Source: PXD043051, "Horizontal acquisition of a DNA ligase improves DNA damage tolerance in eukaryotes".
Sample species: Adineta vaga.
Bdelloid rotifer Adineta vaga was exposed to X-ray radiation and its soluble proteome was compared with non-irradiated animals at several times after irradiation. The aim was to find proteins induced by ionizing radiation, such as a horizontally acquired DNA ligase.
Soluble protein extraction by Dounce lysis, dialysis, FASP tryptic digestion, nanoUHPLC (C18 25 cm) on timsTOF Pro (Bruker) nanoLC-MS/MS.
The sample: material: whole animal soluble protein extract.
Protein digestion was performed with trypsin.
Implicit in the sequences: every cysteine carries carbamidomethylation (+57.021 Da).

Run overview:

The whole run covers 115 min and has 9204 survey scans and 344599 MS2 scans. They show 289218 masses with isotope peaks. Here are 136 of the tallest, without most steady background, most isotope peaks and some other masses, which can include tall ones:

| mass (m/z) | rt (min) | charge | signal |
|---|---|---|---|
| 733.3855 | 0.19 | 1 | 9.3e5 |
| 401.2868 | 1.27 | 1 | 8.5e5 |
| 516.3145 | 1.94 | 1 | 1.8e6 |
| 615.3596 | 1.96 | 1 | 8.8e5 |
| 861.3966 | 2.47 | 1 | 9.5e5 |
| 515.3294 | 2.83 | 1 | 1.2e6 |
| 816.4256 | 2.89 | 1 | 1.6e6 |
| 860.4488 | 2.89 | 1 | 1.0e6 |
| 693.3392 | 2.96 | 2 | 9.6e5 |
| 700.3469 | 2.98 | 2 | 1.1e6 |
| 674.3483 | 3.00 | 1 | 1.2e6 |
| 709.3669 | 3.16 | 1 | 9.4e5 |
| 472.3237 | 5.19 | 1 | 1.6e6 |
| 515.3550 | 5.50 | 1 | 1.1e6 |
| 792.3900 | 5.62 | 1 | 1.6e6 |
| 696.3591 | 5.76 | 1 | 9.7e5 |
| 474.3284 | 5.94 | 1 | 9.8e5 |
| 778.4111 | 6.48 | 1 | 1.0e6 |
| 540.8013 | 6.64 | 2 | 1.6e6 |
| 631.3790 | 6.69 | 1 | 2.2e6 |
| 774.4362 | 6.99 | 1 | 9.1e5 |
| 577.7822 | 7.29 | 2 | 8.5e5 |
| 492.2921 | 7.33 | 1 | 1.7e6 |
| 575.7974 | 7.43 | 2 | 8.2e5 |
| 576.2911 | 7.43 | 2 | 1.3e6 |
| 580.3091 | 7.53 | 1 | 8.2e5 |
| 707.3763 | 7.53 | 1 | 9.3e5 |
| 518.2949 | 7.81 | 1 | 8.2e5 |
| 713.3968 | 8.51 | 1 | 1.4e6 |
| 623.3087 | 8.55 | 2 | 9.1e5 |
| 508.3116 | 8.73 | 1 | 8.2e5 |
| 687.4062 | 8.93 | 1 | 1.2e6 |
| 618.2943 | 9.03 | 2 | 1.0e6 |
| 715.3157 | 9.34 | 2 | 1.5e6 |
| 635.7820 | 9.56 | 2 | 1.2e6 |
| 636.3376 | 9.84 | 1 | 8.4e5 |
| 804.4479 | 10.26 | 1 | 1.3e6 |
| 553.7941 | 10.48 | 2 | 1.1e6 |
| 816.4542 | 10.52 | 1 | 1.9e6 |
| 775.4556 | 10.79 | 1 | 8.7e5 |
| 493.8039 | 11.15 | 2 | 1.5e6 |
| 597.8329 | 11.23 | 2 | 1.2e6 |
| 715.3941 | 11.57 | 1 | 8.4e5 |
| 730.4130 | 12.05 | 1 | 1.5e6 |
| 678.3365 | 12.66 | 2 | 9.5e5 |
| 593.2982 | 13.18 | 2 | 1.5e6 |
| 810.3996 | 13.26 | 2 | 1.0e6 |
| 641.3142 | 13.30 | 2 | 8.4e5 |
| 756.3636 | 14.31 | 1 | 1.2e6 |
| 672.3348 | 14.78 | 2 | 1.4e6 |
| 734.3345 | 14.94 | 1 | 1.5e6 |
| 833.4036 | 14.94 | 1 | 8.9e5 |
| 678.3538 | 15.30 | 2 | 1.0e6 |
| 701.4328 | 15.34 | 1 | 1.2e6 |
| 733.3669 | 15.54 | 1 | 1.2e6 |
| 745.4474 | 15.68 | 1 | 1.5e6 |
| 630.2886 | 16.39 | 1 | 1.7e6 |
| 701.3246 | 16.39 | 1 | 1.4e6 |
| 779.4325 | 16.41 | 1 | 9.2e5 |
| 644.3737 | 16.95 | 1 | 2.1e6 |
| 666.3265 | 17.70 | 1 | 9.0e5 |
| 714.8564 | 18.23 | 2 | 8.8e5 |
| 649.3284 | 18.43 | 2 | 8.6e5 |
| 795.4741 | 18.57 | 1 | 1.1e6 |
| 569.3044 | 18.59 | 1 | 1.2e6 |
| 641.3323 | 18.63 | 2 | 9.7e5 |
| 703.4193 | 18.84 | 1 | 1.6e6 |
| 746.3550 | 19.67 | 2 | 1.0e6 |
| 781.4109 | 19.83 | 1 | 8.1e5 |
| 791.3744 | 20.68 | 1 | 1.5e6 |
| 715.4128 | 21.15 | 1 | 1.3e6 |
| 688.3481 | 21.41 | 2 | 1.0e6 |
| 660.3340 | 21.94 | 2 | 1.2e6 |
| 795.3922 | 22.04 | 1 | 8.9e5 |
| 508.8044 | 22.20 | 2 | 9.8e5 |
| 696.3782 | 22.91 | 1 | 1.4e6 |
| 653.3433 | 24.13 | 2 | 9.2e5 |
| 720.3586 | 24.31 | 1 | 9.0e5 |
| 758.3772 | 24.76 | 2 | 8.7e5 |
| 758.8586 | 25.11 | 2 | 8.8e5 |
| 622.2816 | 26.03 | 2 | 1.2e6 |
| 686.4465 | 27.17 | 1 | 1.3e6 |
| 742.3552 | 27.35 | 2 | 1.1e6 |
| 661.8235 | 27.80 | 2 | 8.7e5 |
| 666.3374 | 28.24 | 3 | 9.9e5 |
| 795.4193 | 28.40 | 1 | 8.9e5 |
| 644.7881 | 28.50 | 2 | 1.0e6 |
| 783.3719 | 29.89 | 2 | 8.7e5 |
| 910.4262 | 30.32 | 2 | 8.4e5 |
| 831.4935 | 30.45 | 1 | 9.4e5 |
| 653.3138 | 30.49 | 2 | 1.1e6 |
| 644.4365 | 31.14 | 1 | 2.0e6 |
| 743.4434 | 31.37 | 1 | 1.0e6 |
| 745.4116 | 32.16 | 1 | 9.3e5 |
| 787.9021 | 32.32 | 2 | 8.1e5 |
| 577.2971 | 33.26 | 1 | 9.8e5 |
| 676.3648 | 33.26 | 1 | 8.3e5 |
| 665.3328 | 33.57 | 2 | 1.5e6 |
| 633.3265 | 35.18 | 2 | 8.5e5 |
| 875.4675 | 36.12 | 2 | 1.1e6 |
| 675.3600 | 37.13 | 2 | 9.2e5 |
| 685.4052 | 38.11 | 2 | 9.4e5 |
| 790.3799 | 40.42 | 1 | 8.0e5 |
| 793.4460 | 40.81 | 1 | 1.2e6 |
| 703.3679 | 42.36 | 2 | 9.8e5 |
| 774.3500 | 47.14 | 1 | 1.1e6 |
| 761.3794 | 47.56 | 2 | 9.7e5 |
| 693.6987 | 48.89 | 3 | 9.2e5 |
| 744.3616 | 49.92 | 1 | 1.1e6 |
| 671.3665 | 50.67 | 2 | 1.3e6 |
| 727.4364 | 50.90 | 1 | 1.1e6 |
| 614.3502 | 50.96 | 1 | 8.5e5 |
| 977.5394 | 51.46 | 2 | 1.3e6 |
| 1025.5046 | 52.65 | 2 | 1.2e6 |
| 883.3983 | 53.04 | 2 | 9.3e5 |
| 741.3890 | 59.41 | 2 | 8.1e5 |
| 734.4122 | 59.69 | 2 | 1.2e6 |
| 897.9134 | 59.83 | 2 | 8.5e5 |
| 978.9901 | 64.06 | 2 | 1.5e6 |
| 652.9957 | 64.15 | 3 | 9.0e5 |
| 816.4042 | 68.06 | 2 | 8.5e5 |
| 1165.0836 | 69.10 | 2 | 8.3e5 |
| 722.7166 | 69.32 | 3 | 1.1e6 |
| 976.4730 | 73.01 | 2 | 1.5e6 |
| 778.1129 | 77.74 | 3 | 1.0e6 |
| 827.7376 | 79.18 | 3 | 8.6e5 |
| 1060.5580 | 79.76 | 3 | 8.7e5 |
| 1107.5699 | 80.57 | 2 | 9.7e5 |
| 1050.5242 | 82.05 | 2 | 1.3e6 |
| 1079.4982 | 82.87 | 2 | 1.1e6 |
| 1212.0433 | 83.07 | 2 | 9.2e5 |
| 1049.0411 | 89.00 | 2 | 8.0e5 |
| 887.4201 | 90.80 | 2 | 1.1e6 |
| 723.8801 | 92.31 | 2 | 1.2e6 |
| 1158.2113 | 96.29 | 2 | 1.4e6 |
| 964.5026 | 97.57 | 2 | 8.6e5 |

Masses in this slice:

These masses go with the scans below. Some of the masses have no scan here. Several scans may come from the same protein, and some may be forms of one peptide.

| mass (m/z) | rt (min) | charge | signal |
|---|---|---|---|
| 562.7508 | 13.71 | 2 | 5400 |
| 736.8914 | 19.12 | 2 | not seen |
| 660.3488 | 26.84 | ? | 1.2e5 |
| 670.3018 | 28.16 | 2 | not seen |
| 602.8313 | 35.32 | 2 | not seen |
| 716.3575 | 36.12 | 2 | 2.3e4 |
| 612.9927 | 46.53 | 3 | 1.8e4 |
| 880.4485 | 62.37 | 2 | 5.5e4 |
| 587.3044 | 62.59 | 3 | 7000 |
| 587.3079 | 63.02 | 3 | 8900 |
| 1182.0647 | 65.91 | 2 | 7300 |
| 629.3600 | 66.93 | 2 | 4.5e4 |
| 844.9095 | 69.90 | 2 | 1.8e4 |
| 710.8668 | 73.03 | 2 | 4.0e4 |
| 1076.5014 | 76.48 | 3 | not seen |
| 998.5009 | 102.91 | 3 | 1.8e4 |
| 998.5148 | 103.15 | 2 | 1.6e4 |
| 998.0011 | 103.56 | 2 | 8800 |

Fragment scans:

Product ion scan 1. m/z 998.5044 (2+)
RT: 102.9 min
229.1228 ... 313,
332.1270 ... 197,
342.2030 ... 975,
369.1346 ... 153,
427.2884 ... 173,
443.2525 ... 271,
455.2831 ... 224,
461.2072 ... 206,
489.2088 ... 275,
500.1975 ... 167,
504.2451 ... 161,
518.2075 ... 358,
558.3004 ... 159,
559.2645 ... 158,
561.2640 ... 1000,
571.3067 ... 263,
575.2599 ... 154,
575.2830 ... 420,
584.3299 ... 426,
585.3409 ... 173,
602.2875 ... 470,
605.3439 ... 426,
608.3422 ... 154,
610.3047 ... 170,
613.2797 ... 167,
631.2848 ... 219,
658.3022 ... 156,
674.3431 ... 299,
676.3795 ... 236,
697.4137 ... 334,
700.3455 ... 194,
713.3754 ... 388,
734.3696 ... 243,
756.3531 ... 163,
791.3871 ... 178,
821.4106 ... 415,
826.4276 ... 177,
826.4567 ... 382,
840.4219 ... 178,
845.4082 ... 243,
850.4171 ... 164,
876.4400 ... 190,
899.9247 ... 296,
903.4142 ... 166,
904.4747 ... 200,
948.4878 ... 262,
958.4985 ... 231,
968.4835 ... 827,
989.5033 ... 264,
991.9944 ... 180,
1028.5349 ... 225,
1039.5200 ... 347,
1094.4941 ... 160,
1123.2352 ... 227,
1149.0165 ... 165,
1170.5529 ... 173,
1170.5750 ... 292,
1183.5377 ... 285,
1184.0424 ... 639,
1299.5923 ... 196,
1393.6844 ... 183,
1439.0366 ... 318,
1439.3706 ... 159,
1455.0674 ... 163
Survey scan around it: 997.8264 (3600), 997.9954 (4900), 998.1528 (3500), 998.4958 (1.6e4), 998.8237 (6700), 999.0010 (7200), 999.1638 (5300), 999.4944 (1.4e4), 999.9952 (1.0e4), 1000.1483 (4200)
Putative peptide: LLDIELEMAFFIGGQGN(deam)K (leaning); alternatively LLDIELEMAFFIGGQ(deam)GNK (doubtful)
From: Fumarylacetoacetase (EDS130_LOCUS29118, A0A815BPZ8, Adineta ricciae)
Ions assigned (top candidate):
| m/z | ion |
|---|---|
| 561.2640 | y6+ |
| 342.2030 | b3+ |
| 968.4835 | y9+ |
| 584.3299 | b5+ |
| 821.4106 | y8+ |
| 826.4567 | b7+ |
| 1039.5200 | y10+ |
| 697.4137 | b6+ |
| 674.3431 | y7+ |
| 989.5033 | precursor-H2O++ |
| 1028.5349 | b9+ |
| 455.2831 | b4+ |
| 332.1270 | int. EMA |
| 1299.5923 | y12+ |
| 427.2884 | a4+ |
| 1170.5529 | y11+ |
| 504.2451 | y5+ |

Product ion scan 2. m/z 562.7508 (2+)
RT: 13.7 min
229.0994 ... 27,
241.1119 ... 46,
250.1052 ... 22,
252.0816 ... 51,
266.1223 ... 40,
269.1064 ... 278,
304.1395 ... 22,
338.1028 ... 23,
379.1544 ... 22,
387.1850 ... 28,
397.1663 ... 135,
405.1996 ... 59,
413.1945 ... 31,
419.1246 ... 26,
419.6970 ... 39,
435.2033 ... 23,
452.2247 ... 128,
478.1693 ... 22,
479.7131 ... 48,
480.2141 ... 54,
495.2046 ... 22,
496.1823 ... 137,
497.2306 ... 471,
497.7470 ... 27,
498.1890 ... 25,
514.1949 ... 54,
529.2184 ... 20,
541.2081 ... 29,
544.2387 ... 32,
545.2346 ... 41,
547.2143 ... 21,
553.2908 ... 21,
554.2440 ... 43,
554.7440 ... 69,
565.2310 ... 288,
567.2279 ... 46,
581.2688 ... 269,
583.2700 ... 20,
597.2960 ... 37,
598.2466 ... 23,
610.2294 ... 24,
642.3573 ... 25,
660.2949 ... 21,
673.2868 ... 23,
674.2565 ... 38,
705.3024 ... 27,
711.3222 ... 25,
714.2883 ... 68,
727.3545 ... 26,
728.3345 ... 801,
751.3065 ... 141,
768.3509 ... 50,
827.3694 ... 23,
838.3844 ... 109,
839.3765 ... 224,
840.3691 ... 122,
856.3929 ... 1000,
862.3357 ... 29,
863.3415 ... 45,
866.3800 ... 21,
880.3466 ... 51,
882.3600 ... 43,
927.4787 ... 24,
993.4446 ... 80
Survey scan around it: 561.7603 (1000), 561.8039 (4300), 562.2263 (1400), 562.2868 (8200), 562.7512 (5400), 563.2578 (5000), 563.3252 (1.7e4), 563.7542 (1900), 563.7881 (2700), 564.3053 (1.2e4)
Putative peptide: MHQFEYGGR (confident)
From: RRM domain-containing protein (IZO911_LOCUS5908, A0A813RJE3, Adineta steineri)
Ions assigned:
| m/z | ion |
|---|---|
| 856.3929 | y7+ |
| 728.3345 | y6+ |
| 497.2306 | y8++ |
| 269.1064 | b2+ |
| 581.2688 | y5+ |
| 839.3765 | y7-NH3+ |
| 397.1663 | b3+ |
| 452.2247 | y4+ |
| 838.3844 | y7-H2O+ |
| 993.4446 | y8+ |
| 241.1119 | a2+ |
| 554.2440 | precursor-NH3++ |
| 266.1223 | int. HQ |
| 419.6970 | y7-H2O++ |
| 544.2387 | b4+ |
| 413.1945 | int. HQF |
| 435.2033 | y4-NH3+ |
| 379.1544 | b3-H2O+ |

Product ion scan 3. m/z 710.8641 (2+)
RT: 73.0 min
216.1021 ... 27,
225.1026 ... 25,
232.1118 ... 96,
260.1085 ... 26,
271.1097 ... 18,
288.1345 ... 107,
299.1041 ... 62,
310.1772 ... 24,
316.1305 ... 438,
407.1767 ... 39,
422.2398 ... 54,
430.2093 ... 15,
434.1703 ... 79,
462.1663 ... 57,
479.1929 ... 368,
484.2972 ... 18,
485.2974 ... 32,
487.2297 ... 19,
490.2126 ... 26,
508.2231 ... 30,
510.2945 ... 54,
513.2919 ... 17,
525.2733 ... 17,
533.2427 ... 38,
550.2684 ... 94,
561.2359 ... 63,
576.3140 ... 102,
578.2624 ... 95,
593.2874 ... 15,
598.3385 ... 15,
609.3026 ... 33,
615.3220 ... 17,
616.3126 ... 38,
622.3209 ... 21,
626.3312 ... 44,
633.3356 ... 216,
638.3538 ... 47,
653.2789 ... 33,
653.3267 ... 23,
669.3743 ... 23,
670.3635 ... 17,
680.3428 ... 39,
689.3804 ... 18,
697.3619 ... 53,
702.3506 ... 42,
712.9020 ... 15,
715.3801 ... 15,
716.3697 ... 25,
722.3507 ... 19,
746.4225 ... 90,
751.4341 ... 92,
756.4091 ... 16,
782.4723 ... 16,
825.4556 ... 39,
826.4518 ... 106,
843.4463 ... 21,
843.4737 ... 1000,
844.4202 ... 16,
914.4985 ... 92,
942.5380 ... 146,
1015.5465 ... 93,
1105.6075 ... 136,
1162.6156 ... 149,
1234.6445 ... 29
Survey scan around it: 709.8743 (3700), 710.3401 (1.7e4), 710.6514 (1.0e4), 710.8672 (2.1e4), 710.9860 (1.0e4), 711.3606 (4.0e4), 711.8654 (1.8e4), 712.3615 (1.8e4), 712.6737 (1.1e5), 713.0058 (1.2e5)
Putative peptide: WEYVPLGPFNAK (confident)
From: Fumarylacetoacetase (EDS130_LOCUS29118, A0A815BPZ8, Adineta ricciae)
Ions assigned:
| m/z | ion |
|---|---|
| 843.4737 | y8+ |
| 316.1305 | b2+ |
| 479.1929 | b3+ |
| 633.3356 | y6+ |
| 942.5380 | y9+ |
| 1105.6075 | y10+ |
| 288.1345 | a2+ |
| 826.4518 | y8-NH3+ |
| 576.3140 | y5+ |
| 578.2624 | b4+ |
| 550.2684 | a4+ |
| 746.4225 | y7+ |
| 422.2398 | y8++ |
| 626.3312 | int. PLGPFN |
| 702.3506 | precursor-NH3++ |
| 616.3126 | y6-NH3+ |
| 1234.6445 | y11+ |
| 430.2093 | int. PFNA |
Likely also present: CVFTYIQSLYK, charge 2, m/z 711.36; its peaks: b2+ 260.1085, y2+ 310.1772, b3+ 407.1767, b4+ 508.2231, y4+ 510.2945, y5+ 638.3538, y6+ 751.4341, y7+ 914.4985, y8+ 1015.5465, y9+ 1162.6156

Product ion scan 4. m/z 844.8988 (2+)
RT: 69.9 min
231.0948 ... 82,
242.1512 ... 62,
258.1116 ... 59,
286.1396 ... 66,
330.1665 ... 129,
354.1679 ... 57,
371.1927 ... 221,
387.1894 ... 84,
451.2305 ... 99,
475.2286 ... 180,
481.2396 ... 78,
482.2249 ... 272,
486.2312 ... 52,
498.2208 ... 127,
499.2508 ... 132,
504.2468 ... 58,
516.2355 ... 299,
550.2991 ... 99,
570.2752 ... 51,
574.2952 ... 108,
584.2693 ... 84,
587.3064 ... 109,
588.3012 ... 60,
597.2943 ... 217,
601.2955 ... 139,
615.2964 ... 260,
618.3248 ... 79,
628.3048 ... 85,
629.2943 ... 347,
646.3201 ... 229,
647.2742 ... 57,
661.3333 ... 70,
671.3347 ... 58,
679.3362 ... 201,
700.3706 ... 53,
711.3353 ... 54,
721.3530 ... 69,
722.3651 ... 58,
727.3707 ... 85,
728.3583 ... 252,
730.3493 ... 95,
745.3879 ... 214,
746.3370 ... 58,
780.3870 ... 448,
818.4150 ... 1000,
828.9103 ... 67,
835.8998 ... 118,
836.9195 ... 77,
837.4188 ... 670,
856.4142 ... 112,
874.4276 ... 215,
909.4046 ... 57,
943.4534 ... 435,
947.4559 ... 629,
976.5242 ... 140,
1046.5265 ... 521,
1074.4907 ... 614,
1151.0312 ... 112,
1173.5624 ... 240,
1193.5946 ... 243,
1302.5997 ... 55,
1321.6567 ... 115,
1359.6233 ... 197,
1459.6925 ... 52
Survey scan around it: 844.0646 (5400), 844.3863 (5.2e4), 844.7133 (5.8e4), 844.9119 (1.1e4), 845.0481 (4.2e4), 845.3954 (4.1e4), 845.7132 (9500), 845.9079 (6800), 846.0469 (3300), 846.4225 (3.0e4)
Putative peptide: TEVGEVMYTEVFER (confident)
From: RRM domain-containing protein (IZO911_LOCUS5908, A0A813RJE3, Adineta steineri)
Ions assigned:
| m/z | ion |
|---|---|
| 1074.4907 | y8+ |
| 780.3870 | y6+ |
| 943.4534 | y7+ |
| 516.2355 | b5+ |
| 615.2964 | b6+ |
| 1173.5624 | y9+ |
| 597.2943 | b6-H2O+ |
| 679.3362 | y5+ |
| 1359.6233 | y11+ |
| 330.1665 | b3+ |
| 498.2208 | b5-H2O+ |
| 835.8998 | precursor-H2O++ |
| 587.3064 | a6+ |
| 550.2991 | y4+ |
| 451.2305 | y3+ |
| 387.1894 | b4+ |
| 231.0948 | b2+ |
| 661.3333 | y5-H2O+ |
| 286.1396 | int. EVG |
| 746.3370 | b7+ |
| 909.4046 | b8+ |
| 1302.5997 | y10+ |

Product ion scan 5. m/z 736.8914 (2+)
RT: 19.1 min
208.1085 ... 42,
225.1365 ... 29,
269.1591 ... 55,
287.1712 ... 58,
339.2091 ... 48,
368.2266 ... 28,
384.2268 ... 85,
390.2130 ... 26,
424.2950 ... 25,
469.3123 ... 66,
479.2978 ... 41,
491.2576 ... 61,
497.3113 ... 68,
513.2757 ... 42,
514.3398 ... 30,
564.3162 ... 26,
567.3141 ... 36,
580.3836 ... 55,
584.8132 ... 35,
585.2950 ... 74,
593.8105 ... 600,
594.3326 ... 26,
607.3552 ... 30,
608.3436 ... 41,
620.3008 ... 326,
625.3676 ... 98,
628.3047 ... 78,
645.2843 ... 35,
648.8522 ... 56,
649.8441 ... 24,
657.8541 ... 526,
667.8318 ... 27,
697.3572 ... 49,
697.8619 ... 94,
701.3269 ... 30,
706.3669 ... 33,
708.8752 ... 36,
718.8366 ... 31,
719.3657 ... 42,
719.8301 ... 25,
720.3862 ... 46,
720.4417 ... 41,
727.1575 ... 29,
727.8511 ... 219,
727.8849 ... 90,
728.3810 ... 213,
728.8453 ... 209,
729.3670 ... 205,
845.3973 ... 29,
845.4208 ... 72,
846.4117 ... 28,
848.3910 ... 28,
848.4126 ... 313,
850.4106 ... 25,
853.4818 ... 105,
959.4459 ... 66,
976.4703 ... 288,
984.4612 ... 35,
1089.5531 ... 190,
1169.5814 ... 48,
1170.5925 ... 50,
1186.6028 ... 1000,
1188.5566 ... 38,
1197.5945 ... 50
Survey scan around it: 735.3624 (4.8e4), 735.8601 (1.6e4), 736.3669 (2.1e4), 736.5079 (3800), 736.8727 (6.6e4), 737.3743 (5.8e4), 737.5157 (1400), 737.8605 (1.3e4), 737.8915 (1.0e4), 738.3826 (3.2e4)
Putative peptide: GTKPLQLDENTTR (confident)
From: Fumarylacetoacetase (EDS130_LOCUS29118, A0A815BPZ8, Adineta ricciae)
Ions assigned:
| m/z | ion |
|---|---|
| 1186.6028 | y10+ |
| 593.8105 | y10++ |
| 657.8541 | y11++ |
| 620.3008 | y5+ |
| 848.4126 | y7+ |
| 976.4703 | y8+ |
| 728.3810 | precursor-NH3++ |
| 1089.5531 | y9+ |
| 853.4818 | b8+ |
| 625.3676 | b6+ |
| 727.8849 | precursor-H2O++ |
| 384.2268 | b4+ |
| 585.2950 | y10-NH3++ |
| 497.3113 | b5+ |
| 469.3123 | a5+ |
| 959.4459 | y8-NH3+ |
| 491.2576 | y4+ |
| 287.1712 | b3+ |
| 648.8522 | y11-H2O++ |
| 269.1591 | b3-H2O+ |
| 1170.5925 | y10-NH3+ 13C |
| 1169.5814 | y10-NH3+ |
| 608.3436 | b6-NH3+ |
| 720.4417 | b7-H2O+ |
| 479.2978 | b5-H2O+ |
| 567.3141 | int. PLQLD |
| 607.3552 | b6-H2O+ |

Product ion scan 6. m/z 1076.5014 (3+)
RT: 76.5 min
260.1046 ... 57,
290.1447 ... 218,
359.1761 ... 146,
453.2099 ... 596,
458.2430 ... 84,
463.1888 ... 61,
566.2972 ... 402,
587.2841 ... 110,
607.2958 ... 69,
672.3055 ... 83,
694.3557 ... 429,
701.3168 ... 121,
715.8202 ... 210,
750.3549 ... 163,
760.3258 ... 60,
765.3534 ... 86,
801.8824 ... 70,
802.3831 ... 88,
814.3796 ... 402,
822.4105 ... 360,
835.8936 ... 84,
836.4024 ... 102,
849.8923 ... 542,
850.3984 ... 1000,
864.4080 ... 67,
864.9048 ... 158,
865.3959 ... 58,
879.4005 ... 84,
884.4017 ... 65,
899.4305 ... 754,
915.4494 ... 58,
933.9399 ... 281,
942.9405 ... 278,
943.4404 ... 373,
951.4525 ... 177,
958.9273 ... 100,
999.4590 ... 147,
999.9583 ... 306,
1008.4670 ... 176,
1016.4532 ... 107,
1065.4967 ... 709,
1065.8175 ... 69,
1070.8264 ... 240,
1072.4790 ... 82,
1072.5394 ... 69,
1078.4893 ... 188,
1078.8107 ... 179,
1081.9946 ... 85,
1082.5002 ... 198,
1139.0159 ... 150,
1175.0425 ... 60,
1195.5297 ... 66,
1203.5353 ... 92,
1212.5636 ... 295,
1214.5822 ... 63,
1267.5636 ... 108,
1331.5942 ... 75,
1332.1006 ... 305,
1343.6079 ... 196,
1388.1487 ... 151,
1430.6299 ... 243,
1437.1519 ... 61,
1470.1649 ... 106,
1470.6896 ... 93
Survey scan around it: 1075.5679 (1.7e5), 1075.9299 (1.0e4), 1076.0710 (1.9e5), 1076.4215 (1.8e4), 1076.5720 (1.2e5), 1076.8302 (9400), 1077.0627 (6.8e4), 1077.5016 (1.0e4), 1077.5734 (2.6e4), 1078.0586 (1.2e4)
Putative peptide: GMAVVEYEHPSEAVQAVSMFNEQQLYDR (confident)
From: RRM domain-containing protein (IZO911_LOCUS5908, A0A813RJE3, Adineta steineri)
Ions assigned:
| m/z | ion |
|---|---|
| 850.3984 | b16++ 13C |
| 899.4305 | b17++ |
| 1065.4967 | y8+ |
| 453.2099 | y3+ |
| 849.8923 | b16++ |
| 694.3557 | y5+ |
| 566.2972 | y4+ |
| 814.3796 | b15++ |
| 943.4404 | b18++ 13C |
| 822.4105 | y6+ |
| 999.9583 | b19-NH3++ |
| 1212.5636 | y9+ |
| 933.9399 | b18-H2O++ |
| 942.9405 | b18++ |
| 1430.6299 | y11+ |
| 1070.8264 | precursor-NH3+++ |
| 290.1447 | y2+ |
| 715.8202 | y11++ |
| 1082.5002 | b20++ 13C |
| 1343.6079 | y10+ |
| 951.4525 | y7+ |
| 1008.4670 | b19++ |
| 750.3549 | b7+ |
| 864.9048 | y14++ |
| 1388.1487 | b25++ |
| 1139.0159 | b21++ |
| 999.4590 | b19-H2O++ |
| 359.1761 | b4+ |
| 587.2841 | b6+ |
| 1267.5636 | b23++ |
| 1016.4532 | b9+ |
| 1203.5353 | b22++ |
| 765.3534 | y12++ |
| 1081.9946 | b20++ |
| 879.4005 | b8+ |
| 458.2430 | b5+ |
| 672.3055 | y10++ |
| 1331.5942 | b24++ |
| 1195.5297 | y9-NH3+ |
| 1175.0425 | y20++ |
| 260.1046 | b3+ |

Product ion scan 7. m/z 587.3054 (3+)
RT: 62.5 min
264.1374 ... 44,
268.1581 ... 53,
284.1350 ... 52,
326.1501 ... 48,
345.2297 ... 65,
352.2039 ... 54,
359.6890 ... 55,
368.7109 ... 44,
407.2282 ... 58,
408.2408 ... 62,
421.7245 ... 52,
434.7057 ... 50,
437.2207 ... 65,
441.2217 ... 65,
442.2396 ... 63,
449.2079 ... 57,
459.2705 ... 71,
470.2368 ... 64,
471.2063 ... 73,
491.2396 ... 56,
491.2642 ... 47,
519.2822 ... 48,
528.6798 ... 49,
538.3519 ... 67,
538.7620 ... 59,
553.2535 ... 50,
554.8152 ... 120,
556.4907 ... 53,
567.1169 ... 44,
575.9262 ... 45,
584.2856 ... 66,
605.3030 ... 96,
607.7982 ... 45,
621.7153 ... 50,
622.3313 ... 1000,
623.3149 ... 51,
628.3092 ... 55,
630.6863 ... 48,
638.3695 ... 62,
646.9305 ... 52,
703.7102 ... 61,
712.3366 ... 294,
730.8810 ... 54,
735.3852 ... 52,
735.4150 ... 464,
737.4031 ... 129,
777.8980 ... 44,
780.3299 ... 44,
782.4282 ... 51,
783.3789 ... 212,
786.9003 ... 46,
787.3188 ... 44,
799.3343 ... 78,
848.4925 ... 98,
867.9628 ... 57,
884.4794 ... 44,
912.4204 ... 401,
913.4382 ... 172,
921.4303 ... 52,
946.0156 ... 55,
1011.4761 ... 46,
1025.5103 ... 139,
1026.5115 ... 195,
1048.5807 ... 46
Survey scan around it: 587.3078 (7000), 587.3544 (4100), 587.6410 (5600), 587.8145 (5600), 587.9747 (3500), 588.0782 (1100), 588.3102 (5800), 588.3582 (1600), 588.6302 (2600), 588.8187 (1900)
Putative peptide: LAEHFQADLIYNGLR (fairly confident)
From: Co-chaperone DjlA N-terminal domain-containing protein (XAT740_LOCUS1493, A0A813QU49, Adineta ricciae)
Ions assigned:
| m/z | ion |
|---|---|
| 622.3313 | y5+ |
| 735.4150 | y6+ |
| 912.4204 | b8+ |
| 1025.5103 | b9+ |
| 848.4925 | y7+ |
| 605.3030 | y5-NH3+ |
| 459.2705 | y4+ |
| 345.2297 | y3+ |
| 442.2396 | y4-NH3+ |

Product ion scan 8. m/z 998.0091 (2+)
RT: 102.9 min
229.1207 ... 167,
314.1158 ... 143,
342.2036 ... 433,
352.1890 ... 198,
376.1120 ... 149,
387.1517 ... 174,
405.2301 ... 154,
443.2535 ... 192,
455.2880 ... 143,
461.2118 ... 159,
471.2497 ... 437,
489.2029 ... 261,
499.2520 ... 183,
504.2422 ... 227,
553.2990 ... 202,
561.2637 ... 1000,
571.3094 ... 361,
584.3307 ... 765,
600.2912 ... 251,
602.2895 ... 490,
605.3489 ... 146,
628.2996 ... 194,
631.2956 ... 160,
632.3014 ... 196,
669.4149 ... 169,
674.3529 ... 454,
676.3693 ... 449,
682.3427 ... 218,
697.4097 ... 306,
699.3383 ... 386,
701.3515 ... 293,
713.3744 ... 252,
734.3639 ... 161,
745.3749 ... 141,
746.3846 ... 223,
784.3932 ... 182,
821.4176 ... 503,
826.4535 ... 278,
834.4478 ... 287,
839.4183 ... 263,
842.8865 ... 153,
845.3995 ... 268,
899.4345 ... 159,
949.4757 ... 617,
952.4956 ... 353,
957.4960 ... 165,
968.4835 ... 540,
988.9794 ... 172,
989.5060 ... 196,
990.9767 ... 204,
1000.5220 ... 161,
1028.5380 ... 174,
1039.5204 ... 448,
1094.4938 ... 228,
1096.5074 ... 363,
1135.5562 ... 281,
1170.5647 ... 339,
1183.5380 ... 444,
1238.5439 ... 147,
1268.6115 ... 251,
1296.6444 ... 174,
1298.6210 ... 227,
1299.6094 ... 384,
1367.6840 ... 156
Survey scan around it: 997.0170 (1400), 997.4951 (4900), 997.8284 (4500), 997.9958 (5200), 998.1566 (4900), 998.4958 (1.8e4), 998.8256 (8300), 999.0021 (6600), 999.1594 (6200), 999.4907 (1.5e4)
Putative peptide: LLDIELEMAFFIGGQGNK (tentative)
From: Fumarylacetoacetase (EDS130_LOCUS29118, A0A815BPZ8, Adineta ricciae), if the peptide is right
Ions assigned:
| m/z | ion |
|---|---|
| 584.3307 | b5+ |
| 342.2036 | b3+ |
| 697.4097 | b6+ |
| 826.4535 | b7+ |
| 1298.6210 | y12+ |
| 989.5060 | precursor-NH3++ |
| 1028.5380 | b9+ |
| 669.4149 | a6+ |
| 957.4960 | b8+ |
| 455.2880 | b4+ |

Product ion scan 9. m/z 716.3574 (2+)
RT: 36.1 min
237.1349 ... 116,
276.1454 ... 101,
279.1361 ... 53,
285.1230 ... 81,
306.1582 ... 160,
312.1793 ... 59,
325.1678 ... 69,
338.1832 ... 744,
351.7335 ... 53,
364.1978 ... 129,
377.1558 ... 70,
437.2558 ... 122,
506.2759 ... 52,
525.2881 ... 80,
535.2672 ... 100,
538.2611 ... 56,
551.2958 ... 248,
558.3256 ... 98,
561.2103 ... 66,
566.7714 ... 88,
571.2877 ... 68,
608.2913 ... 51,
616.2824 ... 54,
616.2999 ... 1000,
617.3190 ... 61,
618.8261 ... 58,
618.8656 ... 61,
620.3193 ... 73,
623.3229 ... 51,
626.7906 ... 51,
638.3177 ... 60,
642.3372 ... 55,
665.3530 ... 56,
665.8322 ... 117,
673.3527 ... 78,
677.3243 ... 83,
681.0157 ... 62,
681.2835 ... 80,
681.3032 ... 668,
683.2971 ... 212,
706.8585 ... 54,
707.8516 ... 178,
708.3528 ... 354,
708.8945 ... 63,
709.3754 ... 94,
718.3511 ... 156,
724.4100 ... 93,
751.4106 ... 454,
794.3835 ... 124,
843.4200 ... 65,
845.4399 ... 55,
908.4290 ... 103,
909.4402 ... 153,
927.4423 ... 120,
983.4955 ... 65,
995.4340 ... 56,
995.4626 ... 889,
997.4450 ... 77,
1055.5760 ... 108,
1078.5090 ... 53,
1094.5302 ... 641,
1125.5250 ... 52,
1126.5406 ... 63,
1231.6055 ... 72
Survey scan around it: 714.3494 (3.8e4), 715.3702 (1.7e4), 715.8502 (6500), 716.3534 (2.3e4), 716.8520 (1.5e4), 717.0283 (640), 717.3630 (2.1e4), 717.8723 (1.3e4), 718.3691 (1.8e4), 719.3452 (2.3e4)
Putative peptide: TVHVSNIPYDMR (confident)
From: RRM domain-containing protein (IZO911_LOCUS5908, A0A813RJE3, Adineta steineri)
Ions assigned:
| m/z | ion |
|---|---|
| 616.2999 | y10++ |
| 995.4626 | y8+ |
| 338.1832 | b3+ |
| 681.3032 | y5+ |
| 1094.5302 | y9+ |
| 751.4106 | b7+ |
| 707.8516 | precursor-NH3++ |
| 306.1582 | y2+ |
| 794.3835 | y6+ |
| 437.2558 | b4+ |
| 665.8322 | y11++ |
| 237.1349 | int. VH |
| 908.4290 | y7+ |
| 620.3193 | b6-H2O+ |
| 1126.5406 | b10+ |

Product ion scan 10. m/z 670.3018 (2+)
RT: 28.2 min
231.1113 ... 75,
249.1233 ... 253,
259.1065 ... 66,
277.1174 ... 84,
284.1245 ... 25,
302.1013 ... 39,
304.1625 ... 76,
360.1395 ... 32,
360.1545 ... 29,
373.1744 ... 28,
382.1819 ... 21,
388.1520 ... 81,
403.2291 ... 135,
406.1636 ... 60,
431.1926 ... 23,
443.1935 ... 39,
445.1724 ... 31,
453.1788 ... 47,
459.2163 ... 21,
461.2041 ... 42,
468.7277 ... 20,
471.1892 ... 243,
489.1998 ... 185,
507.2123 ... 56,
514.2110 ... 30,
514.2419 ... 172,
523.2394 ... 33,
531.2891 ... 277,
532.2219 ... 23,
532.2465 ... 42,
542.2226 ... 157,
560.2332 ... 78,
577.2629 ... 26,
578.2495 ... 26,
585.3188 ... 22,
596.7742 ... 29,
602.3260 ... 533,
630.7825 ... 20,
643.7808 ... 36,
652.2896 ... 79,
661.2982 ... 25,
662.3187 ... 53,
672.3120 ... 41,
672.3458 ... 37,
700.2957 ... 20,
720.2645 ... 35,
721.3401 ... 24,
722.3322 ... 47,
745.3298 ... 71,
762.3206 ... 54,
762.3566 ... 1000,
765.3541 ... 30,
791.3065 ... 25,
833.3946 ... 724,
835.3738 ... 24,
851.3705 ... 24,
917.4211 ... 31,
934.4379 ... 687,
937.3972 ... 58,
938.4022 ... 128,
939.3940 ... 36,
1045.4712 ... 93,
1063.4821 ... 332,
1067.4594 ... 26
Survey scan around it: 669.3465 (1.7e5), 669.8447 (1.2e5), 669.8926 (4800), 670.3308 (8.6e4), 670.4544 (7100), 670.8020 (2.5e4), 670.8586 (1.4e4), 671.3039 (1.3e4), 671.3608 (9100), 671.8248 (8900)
Putative peptide: EFETACAQVER (confident)
From: Parahox neighbor (JYZ213_LOCUS24456, A0A814TFJ9, Adineta steineri)
Ions assigned:
| m/z | ion |
|---|---|
| 762.3566 | y6+ |
| 833.3946 | y7+ |
| 934.4379 | y8+ |
| 602.3260 | y5+ |
| 1063.4821 | y9+ |
| 531.2891 | y4+ |
| 249.1233 | a2+ |
| 489.1998 | b4-H2O+ |
| 403.2291 | y3+ |
| 1045.4712 | y9-H2O+ |
| 277.1174 | b2+ |
| 388.1520 | b3-H2O+ |
| 560.2332 | b5-H2O+ |
| 304.1625 | y2+ |
| 745.3298 | y6-NH3+ |
| 259.1065 | b2-H2O+ |
| 406.1636 | b3+ |
| 507.2123 | b4+ |
| 532.2465 | y9++ |
| 720.2645 | b6-H2O+ |
| 523.2394 | y9-H2O++ |
| 917.4211 | y8-NH3+ |
| 596.7742 | y10-H2O++ |
| 373.1744 | y6-NH3++ |
| 578.2495 | b5+ |
| 661.2982 | precursor-H2O++ |
| 791.3065 | b7-H2O+ |
| 459.2163 | y8-NH3++ |

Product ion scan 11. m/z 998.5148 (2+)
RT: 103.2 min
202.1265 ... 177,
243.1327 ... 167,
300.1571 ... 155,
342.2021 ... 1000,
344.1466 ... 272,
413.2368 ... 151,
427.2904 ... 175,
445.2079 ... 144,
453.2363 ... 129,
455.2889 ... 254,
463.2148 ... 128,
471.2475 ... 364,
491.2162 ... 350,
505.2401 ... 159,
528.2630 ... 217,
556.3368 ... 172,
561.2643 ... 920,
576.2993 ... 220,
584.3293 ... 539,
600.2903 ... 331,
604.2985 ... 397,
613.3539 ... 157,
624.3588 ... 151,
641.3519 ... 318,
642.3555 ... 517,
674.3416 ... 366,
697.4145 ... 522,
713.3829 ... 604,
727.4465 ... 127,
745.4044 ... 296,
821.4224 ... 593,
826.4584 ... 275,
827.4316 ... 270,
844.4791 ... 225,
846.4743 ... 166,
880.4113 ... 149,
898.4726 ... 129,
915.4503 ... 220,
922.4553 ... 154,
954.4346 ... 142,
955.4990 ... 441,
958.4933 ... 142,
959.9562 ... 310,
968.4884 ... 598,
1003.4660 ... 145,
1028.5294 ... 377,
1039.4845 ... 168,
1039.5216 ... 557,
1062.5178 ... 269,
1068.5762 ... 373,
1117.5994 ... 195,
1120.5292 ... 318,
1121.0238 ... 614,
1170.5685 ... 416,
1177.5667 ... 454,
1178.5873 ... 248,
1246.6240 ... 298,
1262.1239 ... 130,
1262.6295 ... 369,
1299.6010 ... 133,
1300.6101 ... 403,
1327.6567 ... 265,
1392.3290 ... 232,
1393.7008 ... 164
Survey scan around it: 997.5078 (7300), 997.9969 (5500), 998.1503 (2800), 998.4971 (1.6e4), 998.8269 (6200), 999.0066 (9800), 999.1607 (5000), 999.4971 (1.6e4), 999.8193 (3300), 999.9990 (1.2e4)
Putative peptide: LLDIELEMAFFIGGQGN(deam)K (leaning); alternatively LLDIELEMAFFIGGQ(deam)GNK (doubtful)
From: Fumarylacetoacetase (EDS130_LOCUS29118, A0A815BPZ8, Adineta ricciae)
Ions assigned (top candidate):
| m/z | ion |
|---|---|
| 342.2021 | b3+ |
| 561.2643 | y6+ |
| 968.4884 | y9+ |
| 821.4224 | y8+ |
| 1039.5216 | y10+ |
| 584.3293 | b5+ |
| 697.4145 | b6+ |
| 1170.5685 | y11+ |
| 1028.5294 | b9+ |
| 674.3416 | y7+ |
| 471.2475 | int. LDIE |
| 826.4584 | b7+ |
| 455.2889 | b4+ |
| 427.2904 | a4+ |
| 556.3368 | a5+ |
| 1299.6010 | y12+ |

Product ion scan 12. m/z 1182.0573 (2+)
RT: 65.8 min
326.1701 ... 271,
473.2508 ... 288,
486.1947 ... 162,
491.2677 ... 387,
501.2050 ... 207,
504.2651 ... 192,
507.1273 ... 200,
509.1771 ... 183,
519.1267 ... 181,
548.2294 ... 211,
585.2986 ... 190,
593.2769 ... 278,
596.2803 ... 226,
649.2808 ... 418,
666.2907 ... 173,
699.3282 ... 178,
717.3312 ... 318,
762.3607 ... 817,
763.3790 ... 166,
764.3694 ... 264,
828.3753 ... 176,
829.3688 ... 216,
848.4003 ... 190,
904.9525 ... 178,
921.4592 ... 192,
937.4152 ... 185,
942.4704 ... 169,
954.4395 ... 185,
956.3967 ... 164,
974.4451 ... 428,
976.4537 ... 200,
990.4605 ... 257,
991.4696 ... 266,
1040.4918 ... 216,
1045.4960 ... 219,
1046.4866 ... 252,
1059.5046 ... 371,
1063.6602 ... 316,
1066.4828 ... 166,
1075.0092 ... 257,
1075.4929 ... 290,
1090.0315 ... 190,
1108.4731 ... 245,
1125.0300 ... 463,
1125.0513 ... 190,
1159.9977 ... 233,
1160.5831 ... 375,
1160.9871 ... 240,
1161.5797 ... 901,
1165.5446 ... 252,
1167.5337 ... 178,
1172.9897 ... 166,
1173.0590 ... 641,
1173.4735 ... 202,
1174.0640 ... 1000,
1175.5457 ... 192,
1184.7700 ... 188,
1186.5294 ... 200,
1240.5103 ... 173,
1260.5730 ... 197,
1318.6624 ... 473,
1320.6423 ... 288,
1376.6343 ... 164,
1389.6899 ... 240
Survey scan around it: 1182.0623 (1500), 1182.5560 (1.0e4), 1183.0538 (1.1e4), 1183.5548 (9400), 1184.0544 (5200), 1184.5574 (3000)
Putative peptide: LTAESTNEQASAGLDLLTDEER (fairly confident)
From: Parahox neighbor (JYZ213_LOCUS24456, A0A814TFJ9, Adineta steineri)
Ions assigned:
| m/z | ion |
|---|---|
| 762.3607 | y6+ |
| 1173.0590 | precursor-H2O++ |
| 1318.6624 | y12+ |
| 974.4451 | b9+ |
| 649.2808 | y5+ |
| 1160.5831 | y10+ |
| 717.3312 | b7+ |
| 991.4696 | y8+ 13C |
| 990.4605 | y8+ |
| 1075.0092 | y20++ |
| 1389.6899 | y13+ |
| 1045.4960 | b10+ |
| 829.3688 | b8-NH3+ |
| 548.2294 | y4+ |
| 1186.5294 | b12-NH3+ |
| 1260.5730 | b13+ |
| 585.2986 | b6-H2O+ |
| 699.3282 | b7-H2O+ |
| 828.3753 | b8-H2O+ |
| 1066.4828 | y20-NH3++ |

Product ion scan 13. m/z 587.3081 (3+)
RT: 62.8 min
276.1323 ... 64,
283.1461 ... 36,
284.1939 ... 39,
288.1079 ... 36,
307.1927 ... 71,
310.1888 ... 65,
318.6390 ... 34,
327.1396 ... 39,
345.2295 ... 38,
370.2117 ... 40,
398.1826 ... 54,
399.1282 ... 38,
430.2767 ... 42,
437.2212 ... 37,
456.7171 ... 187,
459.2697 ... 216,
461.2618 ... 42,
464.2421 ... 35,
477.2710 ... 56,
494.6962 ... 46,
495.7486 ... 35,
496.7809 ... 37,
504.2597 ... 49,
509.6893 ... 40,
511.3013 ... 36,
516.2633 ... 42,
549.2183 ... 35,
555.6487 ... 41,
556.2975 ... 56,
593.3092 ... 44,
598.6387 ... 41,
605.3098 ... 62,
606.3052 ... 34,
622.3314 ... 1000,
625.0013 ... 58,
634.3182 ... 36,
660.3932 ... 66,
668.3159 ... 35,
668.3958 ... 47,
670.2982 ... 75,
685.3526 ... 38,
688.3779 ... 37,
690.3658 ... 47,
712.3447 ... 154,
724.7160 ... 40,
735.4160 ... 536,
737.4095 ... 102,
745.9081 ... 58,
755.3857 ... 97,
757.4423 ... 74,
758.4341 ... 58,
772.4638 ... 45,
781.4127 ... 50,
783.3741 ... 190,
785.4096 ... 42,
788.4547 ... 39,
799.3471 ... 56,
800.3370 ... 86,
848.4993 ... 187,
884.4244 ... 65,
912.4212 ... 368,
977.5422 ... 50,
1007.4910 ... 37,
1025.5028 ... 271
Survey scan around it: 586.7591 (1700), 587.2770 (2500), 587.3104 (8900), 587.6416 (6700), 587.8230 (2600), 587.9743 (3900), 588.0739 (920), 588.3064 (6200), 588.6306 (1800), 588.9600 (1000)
Same precursor as scan 7 and at about the same time. Shared peaks include scan 7's b8+, b9+, y3+, y4+, y5+, y6+ and y7+.
Putative peptide: LAEHFQADLIYNGLR (fairly confident)
From: Co-chaperone DjlA N-terminal domain-containing protein (XAT740_LOCUS1493, A0A813QU49, Adineta ricciae)
Ions assigned:
| m/z | ion |
|---|---|
| 622.3314 | y5+ |
| 735.4160 | y6+ |
| 912.4212 | b8+ |
| 1025.5028 | b9+ |
| 459.2697 | y4+ |
| 456.7171 | b8++ |
| 848.4993 | y7+ |
| 884.4244 | a8+ |
| 276.1323 | int. FQ |
| 605.3098 | y5-NH3+ |
| 504.2597 | b9-H2O++ |
| 345.2295 | y3+ |
| 1007.4910 | b9-H2O+ |

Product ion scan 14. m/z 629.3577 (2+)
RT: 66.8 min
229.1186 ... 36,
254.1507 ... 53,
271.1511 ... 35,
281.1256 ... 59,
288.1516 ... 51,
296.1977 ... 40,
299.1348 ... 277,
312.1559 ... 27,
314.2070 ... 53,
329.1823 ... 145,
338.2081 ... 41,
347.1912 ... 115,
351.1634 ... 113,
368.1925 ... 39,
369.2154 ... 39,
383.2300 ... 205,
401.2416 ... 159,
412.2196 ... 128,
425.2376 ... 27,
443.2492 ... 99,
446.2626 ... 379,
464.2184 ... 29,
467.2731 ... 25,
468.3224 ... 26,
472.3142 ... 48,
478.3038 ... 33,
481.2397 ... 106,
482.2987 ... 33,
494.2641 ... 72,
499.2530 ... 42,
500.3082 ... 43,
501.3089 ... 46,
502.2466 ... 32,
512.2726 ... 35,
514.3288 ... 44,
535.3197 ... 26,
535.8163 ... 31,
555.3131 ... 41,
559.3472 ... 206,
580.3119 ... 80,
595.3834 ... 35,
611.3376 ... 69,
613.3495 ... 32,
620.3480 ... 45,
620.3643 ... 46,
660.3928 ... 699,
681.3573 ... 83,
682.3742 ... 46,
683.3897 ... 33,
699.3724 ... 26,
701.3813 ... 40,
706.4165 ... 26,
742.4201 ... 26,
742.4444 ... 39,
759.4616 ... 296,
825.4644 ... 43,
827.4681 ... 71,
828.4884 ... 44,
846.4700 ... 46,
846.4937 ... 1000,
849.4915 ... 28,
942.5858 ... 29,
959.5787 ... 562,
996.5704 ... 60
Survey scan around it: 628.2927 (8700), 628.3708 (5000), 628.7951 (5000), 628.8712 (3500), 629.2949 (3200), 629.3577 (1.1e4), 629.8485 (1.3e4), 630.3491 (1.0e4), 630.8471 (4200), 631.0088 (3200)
Putative peptide: (ac)-AGQLSVTIVEAK (confident)
From: C2 domain-containing protein (EDS130_LOCUS4830, A0A816GED5, Adineta ricciae)
Ions assigned:
| m/z | ion |
|---|---|
| 846.4937 | y8+ |
| 660.3928 | y6+ |
| 959.5787 | y9+ |
| 446.2626 | y4+ |
| 759.4616 | y7+ |
| 299.1348 | b3+ |
| 559.3472 | y5+ |
| 401.2416 | int. LSVT |
| 329.1823 | y3-H2O+ |
| 412.2196 | b4+ |
| 347.1912 | y3+ |
| 481.2397 | b5-H2O+ |
| 443.2492 | int. TIVE |
| 681.3573 | b7-H2O+ |
| 580.3119 | b6-H2O+ |
| 281.1256 | b3-H2O+ |
| 314.2070 | int. VTI |
| 620.3480 | precursor-H2O++ |
| 828.4884 | y8-H2O+ |
| 499.2530 | b5+ |
| 296.1977 | int. VTI-H2O |
| 742.4444 | y7-NH3+ |
| 229.1186 | int. VE |
| 535.8163 | y10-H2O++ 13C |
| 535.3197 | y10-H2O++ |
| 699.3724 | b7+ |

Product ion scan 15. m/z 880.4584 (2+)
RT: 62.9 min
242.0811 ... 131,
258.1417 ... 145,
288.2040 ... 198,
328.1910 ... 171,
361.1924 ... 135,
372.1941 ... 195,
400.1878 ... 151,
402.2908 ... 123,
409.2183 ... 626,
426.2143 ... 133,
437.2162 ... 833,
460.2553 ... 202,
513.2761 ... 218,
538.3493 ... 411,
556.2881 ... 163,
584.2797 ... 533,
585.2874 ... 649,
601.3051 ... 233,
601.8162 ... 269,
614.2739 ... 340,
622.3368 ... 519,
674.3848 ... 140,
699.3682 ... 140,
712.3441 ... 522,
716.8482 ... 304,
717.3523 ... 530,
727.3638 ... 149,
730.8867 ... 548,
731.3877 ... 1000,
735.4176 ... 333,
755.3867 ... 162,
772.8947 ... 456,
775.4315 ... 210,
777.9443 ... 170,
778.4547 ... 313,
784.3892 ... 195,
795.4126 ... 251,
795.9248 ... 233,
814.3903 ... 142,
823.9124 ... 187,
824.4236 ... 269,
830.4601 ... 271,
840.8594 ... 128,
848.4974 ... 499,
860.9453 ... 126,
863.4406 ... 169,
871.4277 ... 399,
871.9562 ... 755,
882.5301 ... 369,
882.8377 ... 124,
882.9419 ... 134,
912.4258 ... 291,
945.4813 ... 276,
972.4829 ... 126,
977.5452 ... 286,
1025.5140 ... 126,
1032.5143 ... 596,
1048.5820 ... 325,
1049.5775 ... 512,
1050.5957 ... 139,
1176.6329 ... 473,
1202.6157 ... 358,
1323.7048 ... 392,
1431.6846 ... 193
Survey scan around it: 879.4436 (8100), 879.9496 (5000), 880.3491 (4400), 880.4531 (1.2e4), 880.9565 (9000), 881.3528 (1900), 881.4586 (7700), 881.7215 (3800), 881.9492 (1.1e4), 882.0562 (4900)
The same neutral mass as scan 13, at another charge and at about the same time. Recurring here: that scan's b8+, b9+, y5+, y6+ and y7+.
Putative peptide: LAEHFQADLIYNGLR (fairly confident)
From: Co-chaperone DjlA N-terminal domain-containing protein (XAT740_LOCUS1493, A0A813QU49, Adineta ricciae)
Ions assigned:
| m/z | ion |
|---|---|
| 871.9562 | precursor-NH3++ |
| 622.3368 | y5+ |
| 848.4974 | y7+ |
| 735.4176 | y6+ |
| 912.4258 | b8+ |
| 288.2040 | y2+ |
| 784.3892 | b14-H2O++ |
| 823.9124 | y14++ |
| 1025.5140 | b9+ |

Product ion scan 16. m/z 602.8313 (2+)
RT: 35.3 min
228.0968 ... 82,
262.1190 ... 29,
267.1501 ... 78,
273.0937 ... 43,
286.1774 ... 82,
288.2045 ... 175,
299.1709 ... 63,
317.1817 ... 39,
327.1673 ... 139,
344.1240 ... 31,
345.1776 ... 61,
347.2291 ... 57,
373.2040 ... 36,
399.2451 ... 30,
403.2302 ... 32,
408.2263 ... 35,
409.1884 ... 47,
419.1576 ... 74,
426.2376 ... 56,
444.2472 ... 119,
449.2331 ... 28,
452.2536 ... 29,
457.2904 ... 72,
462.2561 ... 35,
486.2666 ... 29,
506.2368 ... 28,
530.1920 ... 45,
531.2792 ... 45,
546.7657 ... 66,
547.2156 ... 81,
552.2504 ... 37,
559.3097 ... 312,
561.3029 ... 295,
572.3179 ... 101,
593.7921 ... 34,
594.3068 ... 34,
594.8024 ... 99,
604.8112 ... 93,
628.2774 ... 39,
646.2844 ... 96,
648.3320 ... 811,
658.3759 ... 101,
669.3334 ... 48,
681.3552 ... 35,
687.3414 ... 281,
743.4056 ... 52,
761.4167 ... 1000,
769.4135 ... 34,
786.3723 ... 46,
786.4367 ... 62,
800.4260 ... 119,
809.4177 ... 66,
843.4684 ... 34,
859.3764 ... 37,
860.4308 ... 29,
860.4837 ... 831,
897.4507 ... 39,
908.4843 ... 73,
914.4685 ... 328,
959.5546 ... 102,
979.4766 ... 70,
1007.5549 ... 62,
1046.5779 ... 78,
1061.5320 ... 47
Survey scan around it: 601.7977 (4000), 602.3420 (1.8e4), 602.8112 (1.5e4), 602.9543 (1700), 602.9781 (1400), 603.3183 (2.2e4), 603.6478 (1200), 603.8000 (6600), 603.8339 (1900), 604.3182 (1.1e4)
Putative peptide: ASSVVISGTDIR (confident)
From: Fumarylacetoacetase (EDS130_LOCUS29118, A0A815BPZ8, Adineta ricciae)
Ions assigned:
| m/z | ion |
|---|---|
| 761.4167 | y7+ |
| 860.4837 | y8+ |
| 648.3320 | y6+ |
| 561.3029 | y5+ |
| 288.2045 | y2+ |
| 327.1673 | b4-H2O+ |
| 444.2472 | b5+ |
| 959.5546 | y9+ |
| 286.1774 | int. SVV |
| 228.0968 | b3-H2O+ |
| 1046.5779 | y10+ |
| 345.1776 | b4+ |
| 426.2376 | b5-H2O+ |
| 743.4056 | y7-H2O+ |
| 317.1817 | a4+ |
| 843.4684 | y8-NH3+ |
| 403.2302 | y3+ |
| 486.2666 | y4-H2O+ |

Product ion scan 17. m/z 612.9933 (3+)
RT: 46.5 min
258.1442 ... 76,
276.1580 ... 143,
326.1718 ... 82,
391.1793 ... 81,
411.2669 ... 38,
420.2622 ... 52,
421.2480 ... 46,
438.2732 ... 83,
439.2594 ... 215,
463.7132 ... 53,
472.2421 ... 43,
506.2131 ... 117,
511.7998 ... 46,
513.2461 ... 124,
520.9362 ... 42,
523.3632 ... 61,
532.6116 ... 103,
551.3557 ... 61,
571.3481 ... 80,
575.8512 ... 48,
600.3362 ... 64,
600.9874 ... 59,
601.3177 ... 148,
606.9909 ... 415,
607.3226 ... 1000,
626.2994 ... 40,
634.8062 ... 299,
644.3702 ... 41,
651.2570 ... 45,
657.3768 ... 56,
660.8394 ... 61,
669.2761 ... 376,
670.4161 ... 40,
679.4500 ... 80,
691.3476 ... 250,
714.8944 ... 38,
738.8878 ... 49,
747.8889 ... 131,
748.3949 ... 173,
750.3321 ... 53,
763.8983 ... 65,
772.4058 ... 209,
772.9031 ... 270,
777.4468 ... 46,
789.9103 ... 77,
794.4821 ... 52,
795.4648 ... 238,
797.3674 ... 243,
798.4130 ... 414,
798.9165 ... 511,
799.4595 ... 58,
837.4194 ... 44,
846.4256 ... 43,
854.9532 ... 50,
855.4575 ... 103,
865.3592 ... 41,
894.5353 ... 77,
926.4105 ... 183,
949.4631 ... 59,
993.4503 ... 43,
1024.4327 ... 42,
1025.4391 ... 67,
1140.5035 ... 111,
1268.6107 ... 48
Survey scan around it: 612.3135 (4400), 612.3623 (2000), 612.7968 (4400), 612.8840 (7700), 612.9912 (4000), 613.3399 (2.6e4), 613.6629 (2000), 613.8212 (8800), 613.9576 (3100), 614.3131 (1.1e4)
Putative peptide: no confident match

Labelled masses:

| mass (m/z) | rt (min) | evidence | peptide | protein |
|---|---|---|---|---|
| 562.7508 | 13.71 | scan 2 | MHQFEYGGR | RRM domain-containing protein (A0A813RJE3) |
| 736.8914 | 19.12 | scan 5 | GTKPLQLDENTTR | Fumarylacetoacetase (A0A815BPZ8) |
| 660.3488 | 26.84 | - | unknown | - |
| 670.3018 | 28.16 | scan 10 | EFETACAQVER | Parahox neighbor (A0A814TFJ9) |
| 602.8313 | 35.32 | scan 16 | ASSVVISGTDIR | Fumarylacetoacetase (A0A815BPZ8) |
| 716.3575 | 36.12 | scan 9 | TVHVSNIPYDMR | RRM domain-containing protein (A0A813RJE3) |
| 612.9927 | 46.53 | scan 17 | unknown | - |
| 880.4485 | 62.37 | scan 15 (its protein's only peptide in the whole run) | LAEHFQADLIYNGLR | Co-chaperone DjlA N-terminal domain-containing protein (A0A813QU49) (rests on one peptide) |
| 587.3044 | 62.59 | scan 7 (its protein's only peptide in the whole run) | LAEHFQADLIYNGLR | Co-chaperone DjlA N-terminal domain-containing protein (A0A813QU49) (rests on one peptide) |
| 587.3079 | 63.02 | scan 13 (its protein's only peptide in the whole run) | LAEHFQADLIYNGLR | Co-chaperone DjlA N-terminal domain-containing protein (A0A813QU49) (rests on one peptide) |
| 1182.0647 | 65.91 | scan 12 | LTAESTNEQASAGLDLLTDEER | Parahox neighbor (A0A814TFJ9) |
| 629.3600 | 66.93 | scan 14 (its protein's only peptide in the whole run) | (ac)-AGQLSVTIVEAK | C2 domain-containing protein (A0A816GED5) (rests on one peptide) |
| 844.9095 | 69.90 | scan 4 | TEVGEVMYTEVFER | RRM domain-containing protein (A0A813RJE3) |
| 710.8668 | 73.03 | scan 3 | WEYVPLGPFNAK | Fumarylacetoacetase (A0A815BPZ8) |
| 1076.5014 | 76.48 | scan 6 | GMAVVEYEHPSEAVQAVSMFNEQQLYDR | RRM domain-containing protein (A0A813RJE3) |
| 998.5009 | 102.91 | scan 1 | LLDIELEMAFFIGGQGN(deam)K (site uncertain) | Fumarylacetoacetase (A0A815BPZ8) |
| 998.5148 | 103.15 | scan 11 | LLDIELEMAFFIGGQGN(deam)K (site uncertain) | Fumarylacetoacetase (A0A815BPZ8) |
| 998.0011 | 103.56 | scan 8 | LLDIELEMAFFIGGQGNK (only a guess) | Fumarylacetoacetase (A0A815BPZ8), if the peptide is right |

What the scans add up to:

- Scans 1, 3, 5, 11 and 16: 4 peptides of Fumarylacetoacetase (EDS130_LOCUS29118, A0A815BPZ8, Adineta ricciae). These scans cover residues 163-174, 195-212, 243-254 and 370-382 of its 421 residues. Scan 8 may belong here too.
- Scans 2, 4, 6 and 9: 4 peptides of RRM domain-containing protein (IZO911_LOCUS5908, A0A813RJE3, Adineta steineri). These scans cover residues 107-118, 128-141, 166-174 and 578-605 of its 618 residues.
- Scans 10 and 12: 2 peptides of Parahox neighbor (JYZ213_LOCUS24456, A0A814TFJ9, Adineta steineri). These scans cover residues 385-406 and 451-461 of its 473 residues.